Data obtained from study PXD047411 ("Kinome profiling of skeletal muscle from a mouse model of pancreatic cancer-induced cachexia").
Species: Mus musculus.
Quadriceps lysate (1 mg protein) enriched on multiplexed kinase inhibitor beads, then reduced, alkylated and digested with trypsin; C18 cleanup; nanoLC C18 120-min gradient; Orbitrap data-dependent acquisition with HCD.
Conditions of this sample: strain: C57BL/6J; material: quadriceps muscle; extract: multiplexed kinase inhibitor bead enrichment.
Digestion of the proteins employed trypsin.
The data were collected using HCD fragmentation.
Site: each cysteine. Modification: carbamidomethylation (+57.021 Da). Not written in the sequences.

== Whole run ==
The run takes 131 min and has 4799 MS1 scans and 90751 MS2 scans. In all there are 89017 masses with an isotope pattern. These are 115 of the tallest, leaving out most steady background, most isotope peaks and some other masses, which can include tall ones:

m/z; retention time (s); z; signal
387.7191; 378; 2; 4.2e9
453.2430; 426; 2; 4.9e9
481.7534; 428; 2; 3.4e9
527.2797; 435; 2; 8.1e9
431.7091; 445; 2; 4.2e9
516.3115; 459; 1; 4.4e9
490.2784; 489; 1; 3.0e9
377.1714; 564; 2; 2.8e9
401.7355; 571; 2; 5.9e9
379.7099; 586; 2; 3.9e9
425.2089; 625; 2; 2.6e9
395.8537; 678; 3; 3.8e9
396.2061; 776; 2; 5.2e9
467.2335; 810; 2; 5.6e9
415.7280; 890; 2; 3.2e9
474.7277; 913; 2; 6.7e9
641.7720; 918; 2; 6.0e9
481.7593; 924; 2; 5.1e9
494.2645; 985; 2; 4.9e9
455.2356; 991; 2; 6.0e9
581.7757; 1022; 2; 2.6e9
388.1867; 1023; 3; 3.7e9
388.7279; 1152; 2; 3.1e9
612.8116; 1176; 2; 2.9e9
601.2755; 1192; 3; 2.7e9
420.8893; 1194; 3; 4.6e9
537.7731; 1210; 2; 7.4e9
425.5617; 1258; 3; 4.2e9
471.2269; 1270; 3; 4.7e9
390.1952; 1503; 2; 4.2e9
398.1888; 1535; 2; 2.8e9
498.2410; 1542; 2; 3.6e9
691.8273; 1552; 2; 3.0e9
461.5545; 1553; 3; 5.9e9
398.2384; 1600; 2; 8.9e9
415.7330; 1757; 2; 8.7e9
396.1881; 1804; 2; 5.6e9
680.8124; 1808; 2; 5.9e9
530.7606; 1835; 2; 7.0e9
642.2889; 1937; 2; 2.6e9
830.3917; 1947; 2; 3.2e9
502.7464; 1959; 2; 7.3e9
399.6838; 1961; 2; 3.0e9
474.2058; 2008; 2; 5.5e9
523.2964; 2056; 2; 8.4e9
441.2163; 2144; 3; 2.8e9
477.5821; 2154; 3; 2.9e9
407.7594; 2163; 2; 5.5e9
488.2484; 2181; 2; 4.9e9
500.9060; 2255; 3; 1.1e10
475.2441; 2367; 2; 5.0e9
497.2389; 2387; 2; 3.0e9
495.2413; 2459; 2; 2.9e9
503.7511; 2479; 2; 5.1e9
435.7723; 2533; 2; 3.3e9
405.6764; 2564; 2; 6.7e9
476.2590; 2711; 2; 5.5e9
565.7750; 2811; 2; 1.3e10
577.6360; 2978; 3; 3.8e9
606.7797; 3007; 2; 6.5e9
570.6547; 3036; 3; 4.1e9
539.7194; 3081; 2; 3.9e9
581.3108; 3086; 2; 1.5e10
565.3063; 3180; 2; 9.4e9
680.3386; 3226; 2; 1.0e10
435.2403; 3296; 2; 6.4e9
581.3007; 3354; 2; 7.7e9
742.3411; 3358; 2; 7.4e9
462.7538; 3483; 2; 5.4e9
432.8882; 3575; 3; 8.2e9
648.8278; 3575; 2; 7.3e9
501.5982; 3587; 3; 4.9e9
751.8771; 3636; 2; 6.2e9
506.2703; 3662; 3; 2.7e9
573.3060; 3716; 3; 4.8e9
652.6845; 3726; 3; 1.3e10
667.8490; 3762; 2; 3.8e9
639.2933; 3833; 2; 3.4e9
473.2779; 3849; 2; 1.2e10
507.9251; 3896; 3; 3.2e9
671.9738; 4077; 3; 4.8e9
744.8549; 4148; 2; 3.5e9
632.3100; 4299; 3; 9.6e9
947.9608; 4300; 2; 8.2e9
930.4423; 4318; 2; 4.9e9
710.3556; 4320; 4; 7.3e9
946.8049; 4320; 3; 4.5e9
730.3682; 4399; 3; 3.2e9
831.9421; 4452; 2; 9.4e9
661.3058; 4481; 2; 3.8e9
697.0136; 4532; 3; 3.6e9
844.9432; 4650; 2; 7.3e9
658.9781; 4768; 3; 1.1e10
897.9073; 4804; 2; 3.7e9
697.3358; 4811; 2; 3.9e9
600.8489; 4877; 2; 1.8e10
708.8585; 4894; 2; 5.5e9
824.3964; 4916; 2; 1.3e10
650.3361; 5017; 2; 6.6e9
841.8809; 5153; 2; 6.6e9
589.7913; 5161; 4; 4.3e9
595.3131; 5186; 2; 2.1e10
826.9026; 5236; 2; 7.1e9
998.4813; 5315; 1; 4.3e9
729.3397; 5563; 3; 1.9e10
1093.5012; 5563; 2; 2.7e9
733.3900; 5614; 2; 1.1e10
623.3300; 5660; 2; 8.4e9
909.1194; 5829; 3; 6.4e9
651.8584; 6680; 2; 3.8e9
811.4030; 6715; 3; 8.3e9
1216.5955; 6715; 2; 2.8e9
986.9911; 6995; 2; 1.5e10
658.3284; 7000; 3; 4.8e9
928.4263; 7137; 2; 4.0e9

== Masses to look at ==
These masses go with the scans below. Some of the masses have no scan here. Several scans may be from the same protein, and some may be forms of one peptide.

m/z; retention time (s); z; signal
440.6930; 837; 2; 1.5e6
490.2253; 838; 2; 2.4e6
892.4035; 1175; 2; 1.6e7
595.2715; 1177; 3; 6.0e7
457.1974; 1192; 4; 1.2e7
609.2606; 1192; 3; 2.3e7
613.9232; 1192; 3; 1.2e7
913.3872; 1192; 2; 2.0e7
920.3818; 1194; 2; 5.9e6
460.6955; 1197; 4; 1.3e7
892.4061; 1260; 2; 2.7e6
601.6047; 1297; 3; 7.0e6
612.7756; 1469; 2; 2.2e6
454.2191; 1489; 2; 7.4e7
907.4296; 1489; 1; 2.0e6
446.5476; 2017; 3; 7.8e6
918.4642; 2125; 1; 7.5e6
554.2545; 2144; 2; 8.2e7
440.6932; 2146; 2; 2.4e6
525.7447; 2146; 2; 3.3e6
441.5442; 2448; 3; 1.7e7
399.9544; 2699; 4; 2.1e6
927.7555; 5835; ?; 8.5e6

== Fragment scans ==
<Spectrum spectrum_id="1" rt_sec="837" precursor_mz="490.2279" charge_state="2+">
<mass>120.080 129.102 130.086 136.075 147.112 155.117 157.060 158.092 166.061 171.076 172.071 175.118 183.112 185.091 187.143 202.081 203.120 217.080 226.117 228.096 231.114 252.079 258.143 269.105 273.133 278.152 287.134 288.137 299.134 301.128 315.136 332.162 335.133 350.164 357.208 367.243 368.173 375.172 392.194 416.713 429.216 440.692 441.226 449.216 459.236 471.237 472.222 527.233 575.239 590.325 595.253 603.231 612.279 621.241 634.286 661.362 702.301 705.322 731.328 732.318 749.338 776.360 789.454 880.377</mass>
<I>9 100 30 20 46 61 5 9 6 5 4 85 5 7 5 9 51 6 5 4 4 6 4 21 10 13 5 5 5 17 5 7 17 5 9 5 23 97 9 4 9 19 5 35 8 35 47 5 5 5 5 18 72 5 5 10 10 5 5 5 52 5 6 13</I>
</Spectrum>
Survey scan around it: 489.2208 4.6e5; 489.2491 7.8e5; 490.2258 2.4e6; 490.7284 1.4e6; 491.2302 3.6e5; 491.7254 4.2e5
Likeliest peptide: VMHYGNMK
How sure: 99%
Protein: Myosin-4 (Myh4, Q5SX39) (or a close relative)
Fragment annotation: 147.11: y1+ +K, 278.15: y2+ +M, 392.19: y3+ +N, 449.22: y4+ +G, 612.28: y5+ +Y, 749.34: y6+ +H, 375.17: y6++, 880.38: y7+ +M, 440.69: y7++, 231.11: b2+ +VM, 368.17: b3+ +H, 702.30: b6+ +YGN, 129.10: y1-H2O+, 130.09: y1-NH3+, 595.25: y5-NH3+, 350.16: b3-H2O+, 203.12: a2+, 172.07: int GN, 269.11: int MH, 273.13: int HY-CO, 301.13: int HY, 335.13: int YGN, 136.08: imm(Y)

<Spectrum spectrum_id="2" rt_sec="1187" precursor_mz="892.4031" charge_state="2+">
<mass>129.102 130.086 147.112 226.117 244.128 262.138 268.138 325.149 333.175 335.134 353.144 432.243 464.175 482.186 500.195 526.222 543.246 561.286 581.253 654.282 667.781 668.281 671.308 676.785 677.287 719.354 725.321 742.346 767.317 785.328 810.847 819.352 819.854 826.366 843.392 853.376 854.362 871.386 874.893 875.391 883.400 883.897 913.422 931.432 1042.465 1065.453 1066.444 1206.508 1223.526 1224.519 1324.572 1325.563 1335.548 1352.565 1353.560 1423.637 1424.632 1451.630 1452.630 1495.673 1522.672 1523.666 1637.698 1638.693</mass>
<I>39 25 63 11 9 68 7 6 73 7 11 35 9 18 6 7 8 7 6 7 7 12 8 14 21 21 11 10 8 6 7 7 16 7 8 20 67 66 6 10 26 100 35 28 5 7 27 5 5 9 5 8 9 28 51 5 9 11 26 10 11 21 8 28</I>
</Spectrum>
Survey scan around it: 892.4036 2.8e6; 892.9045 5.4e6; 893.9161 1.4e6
Likeliest peptide: QREEQAEPD[Dehydrated]GTEVADK
How sure: 90%
Protein: Myosin-4 (Myh4, Q5SX39) (or a close relative)
Fragment annotation: 147.11: y1+ +K, 262.14: y2+ +D, 333.18: y3+ +A, 432.24: y4+ +V, 561.29: y5+ +E, 719.35: y7+ +GT, 913.42: y9+ +PD[Dehydrated], 1042.47: y10+ +E, 543.25: b4+, 671.31: b5+ +Q, 742.35: b6+ +A, 871.39: b7+ +E, 1065.45: b9+ +PD[Dehydrated], 1223.53: b11+ +GT, 1352.57: b12+ +E, 676.79: b12++, 1451.63: b13+ +V, 1522.67: b14+ +A, 1637.70: b15+ +D, 819.35: b15++, 129.10: y1-H2O+, 130.09: y1-NH3+, 244.13: y2-H2O+, 677.29: y13-NH3++, 268.14: b2-NH3+, 526.22: b4-NH3+, 654.28: b5-NH3+, 725.32: b6-NH3+, 853.38: b7-H2O+, 854.36: b7-NH3+, 1206.51: b11-NH3+, 1335.55: b12-NH3+, 667.78: b12-H2O++, 843.39: a7+, 1324.57: a12+, 1423.64: a13+, 883.40: precursor-H2O++, 883.90: precursor-NH3++, 353.14: int PD[Dehydrated]GT, 482.19: int PD[Dehydrated]GTE, 581.25: int PD[Dehydrated]GTEV, 668.28: b12-H2O++ isotope, 1325.56: a12+ isotope, 1424.63: a13+ isotope

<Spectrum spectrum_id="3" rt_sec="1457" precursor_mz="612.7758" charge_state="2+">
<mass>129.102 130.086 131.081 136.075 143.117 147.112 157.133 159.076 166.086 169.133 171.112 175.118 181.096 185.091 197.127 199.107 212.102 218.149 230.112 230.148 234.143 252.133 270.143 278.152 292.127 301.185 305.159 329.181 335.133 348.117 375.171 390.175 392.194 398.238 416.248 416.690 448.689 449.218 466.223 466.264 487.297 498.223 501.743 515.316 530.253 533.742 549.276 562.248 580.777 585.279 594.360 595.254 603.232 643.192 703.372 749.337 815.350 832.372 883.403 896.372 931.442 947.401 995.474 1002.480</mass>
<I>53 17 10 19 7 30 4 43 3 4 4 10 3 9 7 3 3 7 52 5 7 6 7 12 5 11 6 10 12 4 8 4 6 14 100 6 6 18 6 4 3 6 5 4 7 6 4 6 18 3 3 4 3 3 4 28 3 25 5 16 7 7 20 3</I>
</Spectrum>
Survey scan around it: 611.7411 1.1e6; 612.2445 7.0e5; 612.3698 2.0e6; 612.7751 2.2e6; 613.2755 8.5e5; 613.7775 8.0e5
Against scan 1, the neutral mass is about 245.10 Da heavier. The peaks in common include scan 1's y1+, y2+, y3+, y4+, y6+ and y6++. Moved by the same mass: that scan's b6+ to 947.40 (b9+ here).
Likeliest peptide: TGAVM[Oxidation]HYGNMK
How sure: 99%
Protein: Myosin-4 (Myh4, Q5SX39) (or a close relative)
Fragment annotation: 147.11: y1+ +K, 278.15: y2+ +M, 392.19: y3+ +N, 449.22: y4+ +G, 749.34: y6+ +HY, 375.17: y6++, 896.37: y7+ +M[Oxidation], 448.69: y7++, 498.22: y8++ +V, 533.74: y9++ +A, 562.25: y10++ +G, 159.08: b2+ +TG, 230.11: b3+ +A, 329.18: b4+ +V, 947.40: b9+, 129.10: y1-H2O+, 130.09: y1-NH3+, 832.37: y7-CH4SO+, 416.69: y7-CH4SO++, 931.44: y8-CH4SO+, 466.22: y8-CH4SO++, 1002.48: y9-CH4SO+, 501.74: y9-CH4SO++, 530.25: y10-CH4SO++, 212.10: b3-H2O+, 549.28: b6-CH4SO+, 815.35: b8-H2O+, 883.40: b9-CH4SO+, 131.08: a2+, 301.19: a4+, 580.78: precursor-CH4SO++, 143.12: int AV-CO, 171.11: int AV, 335.13: int YGN, 136.08: imm(Y)

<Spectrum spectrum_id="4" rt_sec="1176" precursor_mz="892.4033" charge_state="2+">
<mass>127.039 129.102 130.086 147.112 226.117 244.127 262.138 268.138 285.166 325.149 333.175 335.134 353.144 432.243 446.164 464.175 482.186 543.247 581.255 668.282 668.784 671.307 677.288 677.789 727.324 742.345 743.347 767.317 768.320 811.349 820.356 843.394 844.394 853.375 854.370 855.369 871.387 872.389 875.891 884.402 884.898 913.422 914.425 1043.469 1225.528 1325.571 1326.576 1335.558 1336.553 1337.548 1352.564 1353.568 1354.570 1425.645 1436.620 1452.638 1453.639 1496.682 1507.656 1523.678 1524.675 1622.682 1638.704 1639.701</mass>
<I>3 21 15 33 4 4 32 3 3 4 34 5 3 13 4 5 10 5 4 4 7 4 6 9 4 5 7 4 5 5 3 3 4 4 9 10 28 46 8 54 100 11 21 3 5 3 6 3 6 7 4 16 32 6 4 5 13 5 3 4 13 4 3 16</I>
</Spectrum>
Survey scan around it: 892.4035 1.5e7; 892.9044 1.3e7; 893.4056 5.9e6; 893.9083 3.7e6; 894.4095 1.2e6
Likeliest peptide: QREEQAEPD[Dehydrated]GTEVADK
How sure: 50%
Other candidates: QREEQAEPDGT[Dehydrated]EVADK (25%); QREEQAEPDGTE[Dehydrated]VADK (10%)
The peaks do not settle the modification site.
Protein: Myosin-4 (Myh4, Q5SX39) (or a close relative)
Fragment annotation, taking the likeliest candidate: 147.11: y1+ +K, 262.14: y2+ +D, 333.18: y3+ +A, 432.24: y4+ +V, 913.42: y9+, 285.17: b2+ +QR, 543.25: b4+ +EE, 671.31: b5+ +Q, 742.35: b6+ +A, 871.39: b7+ +E, 1352.56: b12+, 129.10: y1-H2O+, 130.09: y1-NH3+, 244.13: y2-H2O+, 1353.57: y13-NH3+, 677.29: y13-NH3++, 1638.70: y15-NH3+, 268.14: b2-NH3+, 853.38: b7-H2O+, 843.39: a7+, 353.14: int PD[Dehydrated]GT, 482.19: int PD[Dehydrated]GTE, 581.26: int PD[Dehydrated]GTEV, 677.79: y13-NH3++ isotope

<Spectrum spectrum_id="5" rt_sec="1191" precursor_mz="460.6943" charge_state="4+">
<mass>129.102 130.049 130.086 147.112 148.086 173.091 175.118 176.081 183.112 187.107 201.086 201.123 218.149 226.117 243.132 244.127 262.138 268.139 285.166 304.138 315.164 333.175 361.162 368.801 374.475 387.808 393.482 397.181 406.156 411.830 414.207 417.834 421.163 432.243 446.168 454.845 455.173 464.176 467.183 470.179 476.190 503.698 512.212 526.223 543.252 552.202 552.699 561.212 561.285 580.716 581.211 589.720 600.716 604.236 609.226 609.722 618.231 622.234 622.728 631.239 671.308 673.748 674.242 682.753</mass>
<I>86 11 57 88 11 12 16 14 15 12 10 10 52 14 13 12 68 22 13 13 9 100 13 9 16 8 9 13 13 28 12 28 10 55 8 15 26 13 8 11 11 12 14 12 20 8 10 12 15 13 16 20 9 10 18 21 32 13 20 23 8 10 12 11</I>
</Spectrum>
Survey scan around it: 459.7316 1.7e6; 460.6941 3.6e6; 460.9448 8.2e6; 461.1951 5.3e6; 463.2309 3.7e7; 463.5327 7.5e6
Compared with scan 2, this peptide measures about 55.96 Da heavier. Recurring here: scan 2's b4+, b5+, y1+, y2+, y3+, y4+ and y5+.
Likeliest peptide: QREEQAEPDGTEVADK with a calcium ion in place of two protons (+37.947 Da); the site is not settled
How sure: 90%
Protein: Myosin-4 (Myh4, Q5SX39) (or a close relative)
Fragment annotation: 147.11: y1+ +K, 262.14: y2+ +D, 333.18: y3+ +A, 432.24: y4+ +V, 561.29: y5+ +E, 285.17: b2+ +QR, 414.21: b3+ +E, 543.25: b4+ +E, 671.31: b5+ +Q, 455.17: b7++ +AE[Cation:Ca], 503.70: b8++ +P, 561.21: b9++ +D, 589.72: b10++ +G, 129.10: y1-H2O+, 130.09: y1-NH3+, 244.13: y2-H2O+, 315.16: y3-H2O+, 268.14: b2-NH3+, 397.18: b3-NH3+, 526.22: b4-NH3+, 446.17: b7-H2O++, 552.20: b9-H2O++, 552.70: b9-NH3++, 580.72: b10-H2O++, 581.21: b10-NH3++, 631.24: b11-H2O++

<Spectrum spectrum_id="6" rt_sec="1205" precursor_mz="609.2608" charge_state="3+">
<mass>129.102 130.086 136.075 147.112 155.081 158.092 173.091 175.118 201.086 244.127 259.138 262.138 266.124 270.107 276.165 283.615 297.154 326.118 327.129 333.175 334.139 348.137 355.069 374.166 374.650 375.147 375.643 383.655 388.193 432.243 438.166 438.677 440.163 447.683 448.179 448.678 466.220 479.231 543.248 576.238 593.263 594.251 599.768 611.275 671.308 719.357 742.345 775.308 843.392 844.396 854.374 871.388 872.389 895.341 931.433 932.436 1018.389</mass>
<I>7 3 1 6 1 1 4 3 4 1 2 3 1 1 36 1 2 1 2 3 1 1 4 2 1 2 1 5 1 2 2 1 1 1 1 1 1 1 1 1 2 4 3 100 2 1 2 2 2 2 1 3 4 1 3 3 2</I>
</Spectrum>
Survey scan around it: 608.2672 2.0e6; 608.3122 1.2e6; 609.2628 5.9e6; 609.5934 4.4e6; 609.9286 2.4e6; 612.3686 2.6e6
Likeliest peptide: QREEQAEPDGTEVADK, carrying an aluminium ion in place of three protons (+23.958 Da) at an undetermined site
How sure: 40%
Protein: Myosin-4 (Myh4, Q5SX39) (or a close relative), if the peptide is right
Fragment annotation: 147.11: y1+ +K, 262.14: y2+ +D, 333.18: y3+ +A, 432.24: y4+ +V, 719.36: y7+ +GTE, 931.43: y9+ +PD, 466.22: y9++, 438.17: b3+ +QRE[Cation:Al], 348.14: b5++ +EQ, 383.66: b6++ +A, 895.34: b7+ +E, 448.18: b7++, 129.10: y1-H2O+, 130.09: y1-NH3+, 244.13: y2-H2O+, 374.65: b6-H2O++, 448.68: b7++ isotope, 932.44: y9+ isotope

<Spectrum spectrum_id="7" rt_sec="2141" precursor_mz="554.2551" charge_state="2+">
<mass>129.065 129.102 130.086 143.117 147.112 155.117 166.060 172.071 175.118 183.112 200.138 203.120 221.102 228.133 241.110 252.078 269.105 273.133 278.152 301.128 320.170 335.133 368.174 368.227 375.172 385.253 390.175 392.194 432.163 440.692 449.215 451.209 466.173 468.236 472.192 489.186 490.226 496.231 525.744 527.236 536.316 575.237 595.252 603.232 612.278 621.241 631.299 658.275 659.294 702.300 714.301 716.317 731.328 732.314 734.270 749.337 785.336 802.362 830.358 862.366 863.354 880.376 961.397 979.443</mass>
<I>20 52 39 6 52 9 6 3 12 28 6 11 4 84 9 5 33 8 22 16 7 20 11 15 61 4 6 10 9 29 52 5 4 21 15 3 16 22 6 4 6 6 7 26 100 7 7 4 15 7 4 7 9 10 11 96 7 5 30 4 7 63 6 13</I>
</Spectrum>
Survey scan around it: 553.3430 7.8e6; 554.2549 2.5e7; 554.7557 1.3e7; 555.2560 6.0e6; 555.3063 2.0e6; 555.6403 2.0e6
Relative to scan 1, this peptide measures about 128.05 Da heavier. The peaks in common include scan 1's y2+, y3+, y4+, y5+, y6+, y6++, y7+ and y7++. Shifted by that mass: that scan's b3+ to 496.23 (b5+ here), b6+ to 830.36 (b8+ here).
Likeliest peptide: GAVMHYGNMK
How sure: 99%
Protein: Myosin-4 (Myh4, Q5SX39) (or a close relative)
Fragment annotation: 147.11: y1+ +K, 278.15: y2+ +M, 392.19: y3+ +N, 449.22: y4+ +G, 612.28: y5+ +Y, 749.34: y6+ +H, 375.17: y6++, 880.38: y7+ +M, 440.69: y7++, 979.44: y8+ +V, 490.23: y8++, 525.74: y9++ +A, 129.07: b2+ +GA, 228.13: b3+ +V, 496.23: b5+ +MH, 659.29: b6+ +Y, 716.32: b7+ +G, 830.36: b8+ +N, 961.40: b9+ +M, 129.10: y1-H2O+, 130.09: y1-NH3+, 595.25: y5-NH3+, 732.31: y6-NH3+, 863.35: y7-NH3+, 200.14: a3+, 468.24: a5+, 631.30: a6+, 802.36: a8+, 172.07: int GN, 241.11: int MH-CO, 269.11: int MH, 273.13: int HY-CO, 301.13: int HY, 335.13: int YGN, 368.17: int VMH, 466.17: int YGNM, 472.19: int HYGN, 489.19: int MHYG

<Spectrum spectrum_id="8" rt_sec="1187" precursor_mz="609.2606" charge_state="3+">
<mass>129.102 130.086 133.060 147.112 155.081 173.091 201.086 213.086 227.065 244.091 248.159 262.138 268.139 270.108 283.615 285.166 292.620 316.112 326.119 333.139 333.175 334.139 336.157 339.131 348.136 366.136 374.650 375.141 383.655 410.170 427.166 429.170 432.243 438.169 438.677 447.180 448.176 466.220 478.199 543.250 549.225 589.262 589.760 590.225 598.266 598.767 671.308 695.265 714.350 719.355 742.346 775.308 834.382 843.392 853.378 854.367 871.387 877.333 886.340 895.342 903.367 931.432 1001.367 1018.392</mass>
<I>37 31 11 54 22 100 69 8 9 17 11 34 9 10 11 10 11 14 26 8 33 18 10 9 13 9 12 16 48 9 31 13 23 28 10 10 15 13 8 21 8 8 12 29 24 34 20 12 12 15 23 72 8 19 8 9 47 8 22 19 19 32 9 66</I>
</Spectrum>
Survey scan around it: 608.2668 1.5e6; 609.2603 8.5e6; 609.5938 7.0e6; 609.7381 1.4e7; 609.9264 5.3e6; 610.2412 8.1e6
Relative to scan 5, the neutral mass is about 13.99 Da lighter. Shared peaks include scan 5's b2+, y1+, y2+, y3+ and y4+. Moved by the same mass, divided by the ion's charge: scan 5's b7++ to 448.18.
Likeliest peptide: QREEQAEPDGTEVADK plus an aluminium ion in place of three protons (+23.958 Da), site not determined
How sure: 90%
Protein: Myosin-4 (Myh4, Q5SX39) (or a close relative)
Fragment annotation: 147.11: y1+ +K, 262.14: y2+ +D, 333.18: y3+ +A, 432.24: y4+ +V, 719.36: y7+ +GTE, 834.38: y8+ +D, 931.43: y9+ +P, 466.22: y9++, 285.17: b2+ +QR, 438.17: b3+ +E[Cation:Al], 695.27: b5+ +EQ, 348.14: b5++, 383.66: b6++ +A, 895.34: b7+ +E, 448.18: b7++, 129.10: y1-H2O+, 130.09: y1-NH3+, 268.14: b2-NH3+, 339.13: b5-H2O++, 374.65: b6-H2O++, 375.14: b6-NH3++, 877.33: b7-H2O+, 410.17: a3+, 270.11: int PDG

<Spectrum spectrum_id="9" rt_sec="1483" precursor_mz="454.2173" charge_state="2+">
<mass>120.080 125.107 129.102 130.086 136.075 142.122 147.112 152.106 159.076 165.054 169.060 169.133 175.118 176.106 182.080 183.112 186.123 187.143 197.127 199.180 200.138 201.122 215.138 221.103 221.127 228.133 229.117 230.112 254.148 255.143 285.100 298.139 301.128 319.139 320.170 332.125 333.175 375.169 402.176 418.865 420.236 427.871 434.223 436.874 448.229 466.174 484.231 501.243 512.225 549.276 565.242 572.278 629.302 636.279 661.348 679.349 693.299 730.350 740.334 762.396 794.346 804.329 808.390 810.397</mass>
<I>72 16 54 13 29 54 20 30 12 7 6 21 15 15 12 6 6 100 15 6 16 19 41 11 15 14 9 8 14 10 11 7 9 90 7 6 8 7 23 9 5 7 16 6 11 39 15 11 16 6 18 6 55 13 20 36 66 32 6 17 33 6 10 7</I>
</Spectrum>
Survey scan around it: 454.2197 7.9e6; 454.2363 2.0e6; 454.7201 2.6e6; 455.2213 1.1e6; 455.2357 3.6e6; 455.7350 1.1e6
Likeliest peptide: LTGAVM[Oxidation]HY
How sure: 99%
Protein: Myosin-4 (Myh4, Q5SX39) (or a close relative)
Fragment annotation: 182.08: y1+ +Y, 319.14: y2+ +H, 466.17: y3+ +M[Oxidation], 565.24: y4+ +V, 636.28: y5+ +A, 693.30: y6+ +G, 794.35: y7+ +T, 215.14: b2+ +LT, 301.13: y2-H2O+, 402.18: y3-CH4SO+, 501.24: y4-CH4SO+, 572.28: y5-CH4SO+, 629.30: y6-CH4SO+, 730.35: y7-CH4SO+, 197.13: b2-H2O+, 254.15: b3-H2O+, 187.14: a2+, 228.13: int GAV, 230.11: int TGA, 375.17: int GAVM[Oxidation], 136.08: imm(Y)

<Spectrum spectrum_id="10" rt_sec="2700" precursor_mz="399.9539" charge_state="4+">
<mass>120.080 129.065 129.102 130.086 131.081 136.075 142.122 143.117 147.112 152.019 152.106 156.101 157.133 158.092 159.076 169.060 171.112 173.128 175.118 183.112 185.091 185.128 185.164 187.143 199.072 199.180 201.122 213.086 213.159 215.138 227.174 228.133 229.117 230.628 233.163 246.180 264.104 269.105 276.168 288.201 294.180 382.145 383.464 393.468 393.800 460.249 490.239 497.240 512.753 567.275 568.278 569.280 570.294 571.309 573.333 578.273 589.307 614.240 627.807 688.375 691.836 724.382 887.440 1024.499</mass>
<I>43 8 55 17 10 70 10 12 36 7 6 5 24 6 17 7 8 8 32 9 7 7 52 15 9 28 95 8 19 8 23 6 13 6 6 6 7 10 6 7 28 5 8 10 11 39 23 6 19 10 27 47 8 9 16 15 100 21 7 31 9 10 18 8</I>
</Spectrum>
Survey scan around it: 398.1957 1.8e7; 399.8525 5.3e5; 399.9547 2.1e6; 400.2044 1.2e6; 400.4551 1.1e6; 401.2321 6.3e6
Likeliest peptide: LTGAVMHYGNMKFK
How sure: 99%
Protein: Myosin-4 (Myh4, Q5SX39) (or a close relative)
Fragment annotation: 147.11: y1+ +K, 294.18: y2+ +F, 724.38: y6+, 887.44: y7+ +Y, 1024.50: y8+ +H, 512.75: y8++, 578.27: y9++ +M, 627.81: y10++ +V, 691.84: y12++ +GA, 215.14: b2+ +LT, 129.10: y1-H2O+, 130.09: y1-NH3+, 276.17: y2-H2O+, 187.14: a2+, 228.13: int GAV, 120.08: imm(F), 136.08: imm(Y)

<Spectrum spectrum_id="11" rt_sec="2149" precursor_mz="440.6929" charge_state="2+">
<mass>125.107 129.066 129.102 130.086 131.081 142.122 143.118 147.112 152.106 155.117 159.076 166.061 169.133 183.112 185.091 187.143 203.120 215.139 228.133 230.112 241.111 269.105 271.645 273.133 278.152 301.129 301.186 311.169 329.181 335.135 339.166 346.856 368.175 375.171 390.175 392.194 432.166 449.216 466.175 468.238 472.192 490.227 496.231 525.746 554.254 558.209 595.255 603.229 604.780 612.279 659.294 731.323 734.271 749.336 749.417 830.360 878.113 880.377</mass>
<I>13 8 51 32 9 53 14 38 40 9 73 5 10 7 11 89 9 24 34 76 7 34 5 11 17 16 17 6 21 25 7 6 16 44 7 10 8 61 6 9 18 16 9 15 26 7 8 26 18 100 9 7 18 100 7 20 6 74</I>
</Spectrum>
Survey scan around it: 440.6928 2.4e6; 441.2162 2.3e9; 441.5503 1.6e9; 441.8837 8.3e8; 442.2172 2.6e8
Relative to scan 1, this peptide measures about 99.07 Da lighter. Recurring here: scan 1's y1+, y2+, y3+, y4+, y5+, y6+ and y6++. Moved by the same mass: scan 1's b3+ to 269.11 (b2+ here), b6+ to 603.23 (b5+ here).
Likeliest peptide: MHYGNMK
How sure: 99%
Protein: Myosin-4 (Myh4, Q5SX39) (or a close relative)
Fragment annotation: 147.11: y1+ +K, 278.15: y2+ +M, 392.19: y3+ +N, 449.22: y4+ +G, 612.28: y5+ +Y, 749.34: y6+ +H, 375.17: y6++, 269.11: b2+ +MH, 432.17: b3+ +Y, 603.23: b5+ +GN, 734.27: b6+ +M, 129.10: y1-H2O+, 130.09: y1-NH3+, 595.26: y5-NH3+, 241.11: a2+, 880.38: precursor+, 335.14: int YGN, 466.18: int YGNM, 472.19: int HYGN

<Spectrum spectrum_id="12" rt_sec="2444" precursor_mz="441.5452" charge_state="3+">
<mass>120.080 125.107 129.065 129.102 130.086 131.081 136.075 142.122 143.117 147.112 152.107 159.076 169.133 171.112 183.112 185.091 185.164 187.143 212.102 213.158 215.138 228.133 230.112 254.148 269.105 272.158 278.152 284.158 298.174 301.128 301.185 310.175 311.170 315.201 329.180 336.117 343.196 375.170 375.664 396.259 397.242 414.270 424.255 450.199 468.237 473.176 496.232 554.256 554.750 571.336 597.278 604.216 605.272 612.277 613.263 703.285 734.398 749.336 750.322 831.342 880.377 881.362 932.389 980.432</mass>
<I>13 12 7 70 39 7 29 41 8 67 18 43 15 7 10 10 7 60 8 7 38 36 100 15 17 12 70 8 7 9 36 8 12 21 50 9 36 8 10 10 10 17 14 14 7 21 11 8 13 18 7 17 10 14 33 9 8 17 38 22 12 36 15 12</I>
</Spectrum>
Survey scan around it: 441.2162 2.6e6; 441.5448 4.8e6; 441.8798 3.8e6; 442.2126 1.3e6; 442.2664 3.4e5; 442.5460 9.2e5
Relative to scan 10, this peptide measures about 274.17 Da lighter. The peaks in common include that scan's b2+ and y1+. Shifted by that mass, divided by the ion's charge: that scan's y6+ to 450.20 (y4+ here), y7+ to 613.26 (y5+ here), y8+ to 750.32 (y6+ here), y8++ to 375.66 (y6++ here), y12++ to 554.75 (y10++ here).
Likeliest peptide: LTGAVMHYGN[Deamidated]MK
How sure: 98%
Protein: Myosin-4 (Myh4, Q5SX39) (or a close relative)
Fragment annotation: 147.11: y1+ +K, 278.15: y2+ +M, 450.20: y4+ +GN[Deamidated], 613.26: y5+ +Y, 750.32: y6+ +H, 375.66: y6++, 881.36: y7+ +M, 980.43: y8+ +V, 554.75: y10++ +GA, 605.27: y11++ +T, 215.14: b2+ +LT, 272.16: b3+ +G, 343.20: b4+ +A, 129.10: y1-H2O+, 130.09: y1-NH3+, 375.17: y3-H2O+, 254.15: b3-H2O+, 424.26: b5-H2O+, 187.14: a2+, 315.20: a4+, 212.10: int TGA-H2O, 228.13: int GAV, 230.11: int TGA, 329.18: int TGAV, 336.12: int YGN[Deamidated], 473.18: int HYGN[Deamidated], 136.08: imm(Y)

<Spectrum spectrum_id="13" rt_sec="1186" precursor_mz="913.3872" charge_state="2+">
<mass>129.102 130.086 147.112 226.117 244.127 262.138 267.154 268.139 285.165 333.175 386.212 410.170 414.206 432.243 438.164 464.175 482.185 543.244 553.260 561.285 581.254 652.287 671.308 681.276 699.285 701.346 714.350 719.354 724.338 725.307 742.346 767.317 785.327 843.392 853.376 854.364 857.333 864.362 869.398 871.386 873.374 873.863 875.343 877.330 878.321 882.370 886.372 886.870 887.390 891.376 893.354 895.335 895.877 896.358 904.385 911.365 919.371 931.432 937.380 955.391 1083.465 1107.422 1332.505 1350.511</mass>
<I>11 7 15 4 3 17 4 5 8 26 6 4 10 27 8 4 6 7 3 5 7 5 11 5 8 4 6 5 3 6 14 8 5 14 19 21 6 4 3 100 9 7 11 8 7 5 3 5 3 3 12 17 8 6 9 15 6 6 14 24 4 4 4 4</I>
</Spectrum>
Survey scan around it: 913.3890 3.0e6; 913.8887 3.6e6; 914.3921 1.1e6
The same neutral mass as scan 8, in a different charge state and at about the same time. A modification may sit on another residue here, which would move the fragments between the two sites. Recurring here: that scan's b2+, y1+, y2+, y3+, y4+ and y7+.
Likeliest peptide: QREEQAEPDGTEVADK with an aluminium ion in place of three protons (+23.958 Da) (unlocalised)
How sure: 90%
Protein: Myosin-4 (Myh4, Q5SX39) (or a close relative)
Fragment annotation: 147.11: y1+ +K, 262.14: y2+ +D, 333.18: y3+ +A, 432.24: y4+ +V, 561.29: y5+ +E, 719.35: y7+ +GT, 955.39: y9+ +PD[Cation:Al], 285.17: b2+ +QR, 414.21: b3+ +E, 543.24: b4+ +E, 671.31: b5+ +Q, 742.35: b6+ +A, 871.39: b7+ +E, 1107.42: b9+ +PD[Cation:Al], 129.10: y1-H2O+, 130.09: y1-NH3+, 244.13: y2-H2O+, 701.35: y7-H2O+, 937.38: y9-H2O+, 267.15: b2-H2O+, 268.14: b2-NH3+, 724.34: b6-H2O+, 853.38: b7-H2O+, 854.36: b7-NH3+, 386.21: a3+, 714.35: a6+, 843.39: a7+, 904.39: precursor-H2O++

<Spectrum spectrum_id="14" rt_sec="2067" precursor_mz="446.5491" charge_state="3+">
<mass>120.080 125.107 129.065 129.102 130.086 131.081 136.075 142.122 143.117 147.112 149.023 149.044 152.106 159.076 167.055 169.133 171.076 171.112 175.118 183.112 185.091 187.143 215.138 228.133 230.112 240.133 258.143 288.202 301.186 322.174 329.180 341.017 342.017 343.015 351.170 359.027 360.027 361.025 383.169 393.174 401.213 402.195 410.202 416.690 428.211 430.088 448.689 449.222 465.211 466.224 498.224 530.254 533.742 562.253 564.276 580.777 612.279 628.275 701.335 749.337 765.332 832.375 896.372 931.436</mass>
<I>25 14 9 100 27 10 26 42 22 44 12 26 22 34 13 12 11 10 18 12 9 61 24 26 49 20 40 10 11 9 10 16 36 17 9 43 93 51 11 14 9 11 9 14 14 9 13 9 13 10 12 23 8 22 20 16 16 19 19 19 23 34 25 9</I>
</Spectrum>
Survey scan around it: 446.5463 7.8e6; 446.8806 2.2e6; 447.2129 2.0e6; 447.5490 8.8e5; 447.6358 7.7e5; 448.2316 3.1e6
Relative to scan 3, the neutral mass is about 113.09 Da heavier. The peaks in common include that scan's y1+, y7+, y7++, y8++, y9++ and y10++.
Likeliest peptide: LTGAVMHYGNM[Oxidation]K
How sure: 95%
Protein: Myosin-4 (Myh4, Q5SX39) (or a close relative)
Fragment annotation: 147.11: y1+ +K, 465.21: y4+ +GNM[Oxidation], 628.28: y5+ +Y, 765.33: y6+ +H, 383.17: y6++, 896.37: y7+ +M, 448.69: y7++, 498.22: y8++ +V, 533.74: y9++ +A, 562.25: y10++ +G, 215.14: b2+ +LT, 129.10: y1-H2O+, 130.09: y1-NH3+, 401.21: y4-CH4SO+, 564.28: y5-CH4SO+, 701.34: y6-CH4SO+, 351.17: y6-CH4SO++, 832.38: y7-CH4SO+, 416.69: y7-CH4SO++, 931.44: y8-CH4SO+, 466.22: y8-CH4SO++, 530.25: y10-CH4SO++, 428.21: b8-H2O++, 187.14: a2+, 228.13: int GAV, 230.11: int TGA, 329.18: int TGAV, 136.08: imm(Y)

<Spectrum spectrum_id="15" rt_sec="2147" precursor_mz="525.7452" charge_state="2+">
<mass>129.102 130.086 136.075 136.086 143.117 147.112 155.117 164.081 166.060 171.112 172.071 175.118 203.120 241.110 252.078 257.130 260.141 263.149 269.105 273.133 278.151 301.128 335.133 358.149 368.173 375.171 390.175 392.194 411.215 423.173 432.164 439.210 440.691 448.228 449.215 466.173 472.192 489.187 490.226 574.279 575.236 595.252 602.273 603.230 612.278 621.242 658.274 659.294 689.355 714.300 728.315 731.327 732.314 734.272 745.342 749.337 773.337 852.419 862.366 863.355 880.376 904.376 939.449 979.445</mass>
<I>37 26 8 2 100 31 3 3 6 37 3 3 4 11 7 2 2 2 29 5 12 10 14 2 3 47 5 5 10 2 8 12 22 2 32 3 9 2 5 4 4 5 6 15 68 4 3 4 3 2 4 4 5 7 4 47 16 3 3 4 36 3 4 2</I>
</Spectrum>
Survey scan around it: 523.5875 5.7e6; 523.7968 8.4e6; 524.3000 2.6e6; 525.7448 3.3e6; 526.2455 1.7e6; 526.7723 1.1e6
Relative to scan 7, the neutral mass is about 57.02 Da lighter. The two peak together, so the shorter may have broken off the longer in the ion source. The peaks in common include scan 7's y4+, y5+, y6+, y6++, y7+, y7++, y8+ and y8++. Shifted by that mass: that scan's b3+ to 171.11 (b2+ here), b5+ to 439.21 (b4+ here), b6+ to 602.27 (b5+ here), b7+ to 659.29 (b6+ here), b8+ to 773.34 (b7+ here).
Likeliest peptide: AVMHYGNMK
How sure: 99%
Protein: Myosin-4 (Myh4, Q5SX39) (or a close relative)
Fragment annotation: 147.11: y1+ +K, 278.15: y2+ +M, 392.19: y3+ +N, 449.22: y4+ +G, 612.28: y5+ +Y, 749.34: y6+ +H, 375.17: y6++, 880.38: y7+ +M, 440.69: y7++, 979.45: y8+ +V, 490.23: y8++, 171.11: b2+ +AV, 439.21: b4+ +MH, 602.27: b5+ +Y, 659.29: b6+ +G, 773.34: b7+ +N, 904.38: b8+ +M, 129.10: y1-H2O+, 130.09: y1-NH3+, 260.14: y2-H2O+, 595.25: y5-NH3+, 732.31: y6-NH3+, 863.36: y7-NH3+, 143.12: a2+, 411.22: a4+, 574.28: a5+, 745.34: a7+, 172.07: int GN, 241.11: int MH-CO, 269.11: int MH, 273.13: int HY-CO, 301.13: int HY, 335.13: int YGN, 358.15: int HYG, 368.17: int VMH, 432.16: int MHY, 466.17: int YGNM, 472.19: int HYGN, 489.19: int MHYG, 136.08: imm(Y)

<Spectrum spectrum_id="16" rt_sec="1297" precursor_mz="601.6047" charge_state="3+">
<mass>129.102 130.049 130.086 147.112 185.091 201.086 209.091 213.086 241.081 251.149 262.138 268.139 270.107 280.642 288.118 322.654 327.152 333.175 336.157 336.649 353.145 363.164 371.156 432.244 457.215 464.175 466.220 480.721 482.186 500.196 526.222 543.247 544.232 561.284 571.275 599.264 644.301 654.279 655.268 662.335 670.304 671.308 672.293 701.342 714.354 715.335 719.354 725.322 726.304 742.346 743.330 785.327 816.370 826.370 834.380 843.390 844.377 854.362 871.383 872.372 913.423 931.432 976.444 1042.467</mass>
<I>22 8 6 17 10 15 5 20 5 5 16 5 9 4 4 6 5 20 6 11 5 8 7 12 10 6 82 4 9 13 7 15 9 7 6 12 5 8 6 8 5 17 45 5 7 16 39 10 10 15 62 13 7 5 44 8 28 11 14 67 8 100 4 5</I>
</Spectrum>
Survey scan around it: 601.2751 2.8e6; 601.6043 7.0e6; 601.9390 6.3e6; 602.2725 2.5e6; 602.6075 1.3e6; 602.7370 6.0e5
Against scan 2, the neutral mass is about 19.00 Da heavier. Recurring here: scan 2's y1+, y2+, y3+, y4+, y5+ and y7+.
Likeliest peptide: Q[Deamidated]REEQAEPDGTEVADK
How sure: 50%
Other candidates: QREEQ[Deamidated]AEPDGTEVADK (45%)
The peaks do not settle the modification site.
Protein: Myosin-4 (Myh4, Q5SX39) (or a close relative)
Fragment annotation, taking the likeliest candidate: 147.11: y1+ +K, 262.14: y2+ +D, 333.18: y3+ +A, 432.24: y4+ +V, 561.28: y5+ +E, 662.34: y6+ +T, 719.35: y7+ +G, 834.38: y8+ +D, 931.43: y9+ +P, 466.22: y9++, 544.23: b4+, 672.29: b5+ +Q, 336.65: b5++, 743.33: b6+ +A, 872.37: b7+ +E, 129.10: y1-H2O+, 130.09: y1-NH3+, 701.34: y7-H2O+, 816.37: y8-H2O+, 913.42: y9-H2O+, 457.22: y9-H2O++, 1042.47: y10-H2O+, 268.14: b2-H2O+, 526.22: b4-H2O+, 654.28: b5-H2O+, 655.27: b5-NH3+, 725.32: b6-H2O+, 726.30: b6-NH3+, 363.16: b6-H2O++, 854.36: b7-H2O+, 644.30: a5+, 715.34: a6+, 844.38: a7+, 185.09: int PD-CO, 201.09: int AE, 213.09: int PD, 270.11: int PDG, 288.12: int GTE, 371.16: int PDGT, 500.20: int PDGTE, 543.25: int REEQ, 599.26: int PDGTEV

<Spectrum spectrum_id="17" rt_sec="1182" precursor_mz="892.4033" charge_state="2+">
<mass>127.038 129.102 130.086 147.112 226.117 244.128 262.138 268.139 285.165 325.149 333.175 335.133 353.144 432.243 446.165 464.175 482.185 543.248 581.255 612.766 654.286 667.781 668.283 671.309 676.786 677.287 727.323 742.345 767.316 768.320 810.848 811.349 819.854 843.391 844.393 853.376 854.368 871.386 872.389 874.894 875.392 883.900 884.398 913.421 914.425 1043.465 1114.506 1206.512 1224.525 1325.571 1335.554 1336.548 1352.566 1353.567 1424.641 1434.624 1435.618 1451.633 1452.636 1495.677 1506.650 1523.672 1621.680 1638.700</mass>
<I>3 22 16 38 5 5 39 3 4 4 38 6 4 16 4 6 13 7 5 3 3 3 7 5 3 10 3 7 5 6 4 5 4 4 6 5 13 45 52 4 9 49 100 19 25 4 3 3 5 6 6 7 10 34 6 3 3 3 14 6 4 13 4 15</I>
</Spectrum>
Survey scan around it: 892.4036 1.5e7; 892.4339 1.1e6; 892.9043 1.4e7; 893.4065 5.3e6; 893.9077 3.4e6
The same precursor as scan 2 and at about the same time. Shared peaks include scan 2's b12+, b12++, b13+, y1+, y2+, y3+, y4+ and y9+.
Likeliest peptide: QREEQAEPD[Dehydrated]GTEVADK
How sure: 50%
Other candidates: QREEQAEPDGT[Dehydrated]EVADK (30%); QREEQAEPDGTE[Dehydrated]VADK (5%)
The peaks do not settle the modification site.
Protein: Myosin-4 (Myh4, Q5SX39) (or a close relative)
Fragment annotation, taking the likeliest candidate: 147.11: y1+ +K, 262.14: y2+ +D, 333.18: y3+ +A, 432.24: y4+ +V, 913.42: y9+, 285.17: b2+ +QR, 543.25: b4+ +EE, 671.31: b5+ +Q, 742.35: b6+ +A, 871.39: b7+ +E, 1352.57: b12+, 676.79: b12++, 1451.63: b13+ +V, 129.10: y1-H2O+, 130.09: y1-NH3+, 244.13: y2-H2O+, 1224.53: y12-NH3+, 612.77: y12-NH3++, 1353.57: y13-NH3+, 677.29: y13-NH3++, 819.85: y15-NH3++, 268.14: b2-NH3+, 654.29: b5-NH3+, 853.38: b7-H2O+, 854.37: b7-NH3+, 667.78: b12-H2O++, 843.39: a7+, 353.14: int PD[Dehydrated]GT, 482.19: int PD[Dehydrated]GTE, 581.26: int PD[Dehydrated]GTEV

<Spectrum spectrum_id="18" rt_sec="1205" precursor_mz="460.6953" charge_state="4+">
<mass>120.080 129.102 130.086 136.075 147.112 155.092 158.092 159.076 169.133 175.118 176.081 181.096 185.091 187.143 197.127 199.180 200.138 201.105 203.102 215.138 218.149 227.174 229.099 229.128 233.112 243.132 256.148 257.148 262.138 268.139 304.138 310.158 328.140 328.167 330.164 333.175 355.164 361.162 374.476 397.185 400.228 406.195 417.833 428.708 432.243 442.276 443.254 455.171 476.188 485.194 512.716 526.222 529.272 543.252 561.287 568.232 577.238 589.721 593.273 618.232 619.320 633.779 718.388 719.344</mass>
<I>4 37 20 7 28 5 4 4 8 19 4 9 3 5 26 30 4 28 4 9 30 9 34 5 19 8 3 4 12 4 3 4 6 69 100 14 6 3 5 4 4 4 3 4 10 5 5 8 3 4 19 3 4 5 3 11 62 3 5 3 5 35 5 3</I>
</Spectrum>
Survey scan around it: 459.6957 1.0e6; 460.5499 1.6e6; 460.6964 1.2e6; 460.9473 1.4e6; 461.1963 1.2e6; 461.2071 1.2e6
Likeliest peptide: QREEQAEPDGTEVADK and a calcium ion in place of two protons (+37.947 Da), position not fixed by the fragments
How sure: 40%
Protein: Myosin-4 (Myh4, Q5SX39) (or a close relative), if the peptide is right
Fragment annotation: 147.11: y1+ +K, 262.14: y2+ +D, 333.18: y3+ +A, 432.24: y4+ +V, 561.29: y5+ +E, 719.34: y7+ +GT, 543.25: b4+, 455.17: b7++ +QAE[Cation:Ca], 589.72: b10++ +PDG, 129.10: y1-H2O+, 130.09: y1-NH3+, 268.14: b2-NH3+, 397.19: b3-NH3+, 526.22: b4-NH3+

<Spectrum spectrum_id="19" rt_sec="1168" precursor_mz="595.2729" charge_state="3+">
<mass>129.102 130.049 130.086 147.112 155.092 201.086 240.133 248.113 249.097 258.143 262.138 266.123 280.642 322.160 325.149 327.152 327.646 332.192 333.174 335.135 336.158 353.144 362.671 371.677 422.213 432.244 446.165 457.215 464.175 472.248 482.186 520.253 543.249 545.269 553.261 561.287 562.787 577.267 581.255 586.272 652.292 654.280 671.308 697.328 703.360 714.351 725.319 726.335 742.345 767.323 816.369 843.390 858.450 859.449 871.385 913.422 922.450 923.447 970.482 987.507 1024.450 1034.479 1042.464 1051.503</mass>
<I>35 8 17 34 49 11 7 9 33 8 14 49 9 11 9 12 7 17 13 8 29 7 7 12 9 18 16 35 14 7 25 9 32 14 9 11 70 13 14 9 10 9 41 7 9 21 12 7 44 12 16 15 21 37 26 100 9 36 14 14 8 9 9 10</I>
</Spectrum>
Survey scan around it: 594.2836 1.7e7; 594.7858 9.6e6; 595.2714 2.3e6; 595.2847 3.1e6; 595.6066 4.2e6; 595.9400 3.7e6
Same neutral mass as scan 2, in a different charge state and at about the same time. Recurring here: scan 2's b7+, y1+, y2+, y3+, y4+, y5+, y9+ and y10+.
Likeliest peptide: QREEQAEPD[Dehydrated]GTEVADK
How sure: 55%
Other candidates: QREEQAEPDGT[Dehydrated]EVADK (30%)
The peaks do not settle the modification site.
Protein: Myosin-4 (Myh4, Q5SX39) (or a close relative)
Fragment annotation, taking the likeliest candidate: 147.11: y1+ +K, 262.14: y2+ +D, 333.17: y3+ +A, 432.24: y4+ +V, 561.29: y5+ +E, 816.37: y8+ +D[Dehydrated]GT, 913.42: y9+ +P, 457.22: y9++, 1042.46: y10+ +E, 543.25: b4+, 671.31: b5+ +Q, 336.16: b5++, 742.35: b6+ +A, 371.68: b6++, 871.39: b7+ +E, 129.10: y1-H2O+, 130.09: y1-NH3+, 1024.45: y10-H2O+, 654.28: b5-NH3+, 327.15: b5-H2O++, 327.65: b5-NH3++, 725.32: b6-NH3+, 362.67: b6-H2O++, 714.35: a6+, 843.39: a7+, 201.09: int AE, 353.14: int PD[Dehydrated]GT, 482.19: int PD[Dehydrated]GTE, 581.26: int PD[Dehydrated]GTEV

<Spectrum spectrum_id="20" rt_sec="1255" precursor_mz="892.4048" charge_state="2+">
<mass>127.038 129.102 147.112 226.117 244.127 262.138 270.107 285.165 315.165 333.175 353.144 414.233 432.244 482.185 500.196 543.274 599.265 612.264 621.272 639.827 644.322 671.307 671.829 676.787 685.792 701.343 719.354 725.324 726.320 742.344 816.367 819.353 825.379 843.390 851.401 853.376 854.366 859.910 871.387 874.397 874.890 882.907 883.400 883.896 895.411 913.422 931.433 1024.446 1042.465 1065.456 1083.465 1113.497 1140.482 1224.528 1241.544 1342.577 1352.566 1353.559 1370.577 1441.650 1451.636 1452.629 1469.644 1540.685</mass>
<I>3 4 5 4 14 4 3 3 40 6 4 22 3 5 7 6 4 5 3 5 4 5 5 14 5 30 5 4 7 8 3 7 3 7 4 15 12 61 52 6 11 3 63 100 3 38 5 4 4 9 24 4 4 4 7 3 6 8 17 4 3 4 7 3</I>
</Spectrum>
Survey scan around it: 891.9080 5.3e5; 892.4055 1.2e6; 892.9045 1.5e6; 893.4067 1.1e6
Same precursor as scan 2. A modification may sit on another residue here, which would move the fragments between the two sites. Shared peaks include scan 2's b5+, b6+, b7+, b15++, y1+, y9+ and y10+.
Likeliest peptide: QREEQAEPDGTEVAD[Dehydrated]K
How sure: 90%
Protein: Myosin-4 (Myh4, Q5SX39) (or a close relative)
Fragment annotation: 147.11: y1+ +K, 244.13: y2+ +D[Dehydrated], 315.17: y3+ +A, 414.23: y4+ +V, 543.27: y5+ +E, 644.32: y6+ +T, 701.34: y7+ +G, 816.37: y8+ +D, 913.42: y9+ +P, 1042.47: y10+ +E, 1113.50: y11+ +A, 285.17: b2+ +QR, 671.31: b5+ +EEQ, 742.34: b6+ +A, 871.39: b7+ +E, 1083.47: b9+ +PD, 1140.48: b10+ +G, 1241.54: b11+ +T, 621.27: b11++, 1370.58: b12+ +E, 685.79: b12++, 1469.64: b13+ +V, 1540.69: b14+ +A, 819.35: b15++ +D[Dehydrated], 129.10: y1-H2O+, 226.12: y2-H2O+, 895.41: y9-H2O+, 1024.45: y10-H2O+, 725.32: b6-NH3+, 853.38: b7-H2O+, 854.37: b7-NH3+, 1065.46: b9-H2O+, 612.26: b11-H2O++, 1352.57: b12-H2O+, 1353.56: b12-NH3+, 676.79: b12-H2O++, 1451.64: b13-H2O+, 1452.63: b13-NH3+, 726.32: b13-H2O++, 843.39: a7+, 1342.58: a12+, 1441.65: a13+, 883.40: precursor-H2O++, 883.90: precursor-NH3++, 270.11: int PDG, 500.20: int PDGTE, 599.27: int PDGTEV

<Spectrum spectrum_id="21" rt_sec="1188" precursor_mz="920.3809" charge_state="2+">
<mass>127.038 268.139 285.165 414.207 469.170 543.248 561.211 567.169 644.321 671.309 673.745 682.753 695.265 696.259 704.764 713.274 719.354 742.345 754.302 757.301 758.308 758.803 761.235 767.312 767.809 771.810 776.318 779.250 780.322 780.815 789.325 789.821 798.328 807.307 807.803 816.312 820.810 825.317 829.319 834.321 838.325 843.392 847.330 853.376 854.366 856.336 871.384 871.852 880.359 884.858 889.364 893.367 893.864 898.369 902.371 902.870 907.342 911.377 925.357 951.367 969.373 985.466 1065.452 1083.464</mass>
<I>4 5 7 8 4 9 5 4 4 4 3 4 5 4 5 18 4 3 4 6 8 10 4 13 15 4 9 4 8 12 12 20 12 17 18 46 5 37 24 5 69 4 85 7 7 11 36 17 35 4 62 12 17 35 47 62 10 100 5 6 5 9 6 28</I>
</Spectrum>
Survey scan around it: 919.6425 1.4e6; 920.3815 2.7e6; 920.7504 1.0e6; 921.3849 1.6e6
The same neutral mass as scan 5, in a different charge state and at about the same time. A modification may sit on another residue here, which would move the fragments between the two sites. Shared peaks include that scan's b2+, b3+, b4+, b5+ and b9++.
Likeliest peptide: QREEQAEPDGTEVADK plus a calcium ion in place of two protons (+37.947 Da), site not determined
How sure: 90%
Protein: Myosin-4 (Myh4, Q5SX39) (or a close relative)
Fragment annotation: 719.35: y7+, 969.37: y9+ +PD[Cation:Ca], 285.17: b2+ +QR, 414.21: b3+ +E, 543.25: b4+ +E, 671.31: b5+ +Q, 742.35: b6+ +A, 871.38: b7+ +E, 561.21: b9++ +PD[Cation:Ca], 704.76: b12++ +GTE, 754.30: b13++ +V, 789.82: b14++ +A, 847.33: b15++ +D, 644.32: y6-H2O+, 951.37: y9-H2O+, 268.14: b2-NH3+, 853.38: b7-H2O+, 854.37: b7-NH3+, 696.26: b12-NH3++, 780.82: b14-H2O++, 838.33: b15-H2O++, 843.39: a7+, 911.38: precursor-H2O++

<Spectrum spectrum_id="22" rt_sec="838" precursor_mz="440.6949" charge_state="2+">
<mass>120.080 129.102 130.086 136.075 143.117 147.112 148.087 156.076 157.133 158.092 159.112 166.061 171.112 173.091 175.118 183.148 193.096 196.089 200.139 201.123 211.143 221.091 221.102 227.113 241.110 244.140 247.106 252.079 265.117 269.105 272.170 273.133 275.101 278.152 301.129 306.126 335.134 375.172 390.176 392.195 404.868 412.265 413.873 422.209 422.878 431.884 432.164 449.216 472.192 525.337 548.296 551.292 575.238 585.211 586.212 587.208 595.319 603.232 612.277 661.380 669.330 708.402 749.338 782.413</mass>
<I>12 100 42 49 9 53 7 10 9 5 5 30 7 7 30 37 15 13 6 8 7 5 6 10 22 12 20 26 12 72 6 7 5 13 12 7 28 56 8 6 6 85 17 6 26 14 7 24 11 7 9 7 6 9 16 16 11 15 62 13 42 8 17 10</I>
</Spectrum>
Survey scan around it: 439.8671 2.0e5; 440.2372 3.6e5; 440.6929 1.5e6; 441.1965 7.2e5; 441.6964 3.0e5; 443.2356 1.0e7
Same precursor as scan 11, but 22 min earlier. The peaks in common include scan 11's b5+, y1+, y2+, y3+, y4+, y5+, y6+ and y6++.
Likeliest peptide: MHYGNMK
How sure: 99%
Protein: Myosin-4 (Myh4, Q5SX39) (or a close relative)
Fragment annotation: 147.11: y1+ +K, 278.15: y2+ +M, 392.20: y3+ +N, 449.22: y4+ +G, 612.28: y5+ +Y, 749.34: y6+ +H, 375.17: y6++, 269.11: b2+ +MH, 432.16: b3+ +Y, 603.23: b5+ +GN, 129.10: y1-H2O+, 130.09: y1-NH3+, 241.11: a2+, 575.24: a5+, 335.13: int YGN, 472.19: int HYGN, 136.08: imm(Y)

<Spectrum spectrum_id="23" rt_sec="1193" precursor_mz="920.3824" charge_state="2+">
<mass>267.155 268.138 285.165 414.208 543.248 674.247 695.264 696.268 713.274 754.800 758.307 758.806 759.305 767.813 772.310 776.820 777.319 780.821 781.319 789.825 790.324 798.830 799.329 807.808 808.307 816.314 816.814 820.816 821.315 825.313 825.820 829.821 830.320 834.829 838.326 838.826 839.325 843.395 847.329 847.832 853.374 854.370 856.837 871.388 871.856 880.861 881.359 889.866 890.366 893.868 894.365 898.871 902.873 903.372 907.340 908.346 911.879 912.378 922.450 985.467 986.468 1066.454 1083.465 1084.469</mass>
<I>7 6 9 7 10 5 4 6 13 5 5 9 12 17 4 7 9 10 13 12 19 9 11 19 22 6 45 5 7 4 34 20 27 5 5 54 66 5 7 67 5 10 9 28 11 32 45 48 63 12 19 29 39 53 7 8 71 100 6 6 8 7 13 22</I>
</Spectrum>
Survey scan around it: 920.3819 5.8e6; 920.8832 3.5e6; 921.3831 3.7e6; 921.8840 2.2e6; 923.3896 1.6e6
Likeliest peptide: QREEQAEPDGTEVADK + a calcium ion in place of two protons (+37.947 Da) (site open)
How sure: 40%
Protein: Myosin-4 (Myh4, Q5SX39) (or a close relative), if the peptide is right
Fragment annotation: 285.17: b2+ +QR, 414.21: b3+ +E, 543.25: b4+ +E, 871.39: b7+ +QAE, 1083.47: b9+ +PD, 789.83: b14++, 847.33: b15++ +D, 267.16: b2-H2O+, 268.14: b2-NH3+, 853.37: b7-H2O+, 838.33: b15-H2O++, 843.40: a7+, 790.32: b14++ isotope

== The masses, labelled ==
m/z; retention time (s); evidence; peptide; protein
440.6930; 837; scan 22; MHYGNMK; Myh4 (or a close relative)
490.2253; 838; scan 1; VMHYGNMK; Myh4 (or a close relative)
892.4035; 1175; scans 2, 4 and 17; QREEQAEPD[Dehydrated]GTEVADK; Myh4 (or a close relative)
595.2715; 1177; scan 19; QREEQAEPD[Dehydrated]GTEVADK (site uncertain); Myh4 (or a close relative)
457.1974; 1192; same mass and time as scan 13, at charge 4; QREEQAEPDGTEVADK and an aluminium ion in place of three protons (+23.958 Da), position not fixed by the fragments; Myh4 (or a close relative)
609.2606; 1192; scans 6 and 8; QREEQAEPDGTEVADK with an aluminium ion in place of three protons (+23.958 Da) (unlocalised); Myh4 (or a close relative)
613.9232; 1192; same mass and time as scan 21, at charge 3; QREEQAEPDGTEVADK + a calcium ion in place of two protons (+37.947 Da) (site open); Myh4 (or a close relative)
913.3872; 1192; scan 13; QREEQAEPDGTEVADK with an aluminium ion in place of three protons (+23.958 Da); the site is not settled; Myh4 (or a close relative)
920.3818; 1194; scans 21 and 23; QREEQAEPDGTEVADK, carrying a calcium ion in place of two protons (+37.947 Da) at an undetermined site; Myh4 (or a close relative)
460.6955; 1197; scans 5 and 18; QREEQAEPDGTEVADK with a calcium ion in place of two protons (+37.947 Da) (unlocalised); Myh4 (or a close relative)
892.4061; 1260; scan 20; QREEQAEPDGTEVAD[Dehydrated]K; Myh4 (or a close relative)
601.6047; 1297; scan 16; Q[Deamidated]REEQAEPDGTEVADK (site uncertain); Myh4 (or a close relative)
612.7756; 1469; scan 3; TGAVM[Oxidation]HYGNMK; Myh4 (or a close relative)
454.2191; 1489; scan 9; LTGAVM[Oxidation]HY; Myh4 (or a close relative)
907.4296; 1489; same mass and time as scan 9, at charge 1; LTGAVM[Oxidation]HY; Myh4 (or a close relative)
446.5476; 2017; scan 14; LTGAVMHYGNM[Oxidation]K; Myh4 (or a close relative)
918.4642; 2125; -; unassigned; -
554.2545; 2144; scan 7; GAVMHYGNMK; Myh4 (or a close relative)
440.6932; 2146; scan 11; MHYGNMK; Myh4 (or a close relative)
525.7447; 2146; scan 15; AVMHYGNMK; Myh4 (or a close relative)
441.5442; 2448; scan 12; LTGAVMHYGN[Deamidated]MK; Myh4 (or a close relative)
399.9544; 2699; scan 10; LTGAVMHYGNMKFK; Myh4 (or a close relative)
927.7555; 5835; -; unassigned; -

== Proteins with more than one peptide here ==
- Scans 1, 2, 3, 4, 5, 7, 8, 9, 10, 11, 12, 13, 14, 15, 16, 17, 19, 20, 21 and 22: 9 peptides of Myosin-4 (Myh4, Q5SX39). These scans cover residues 355-368 and 371-386 of its 1939 residues. Each could also come from a close relative. Scans 6, 18 and 23 may belong here too.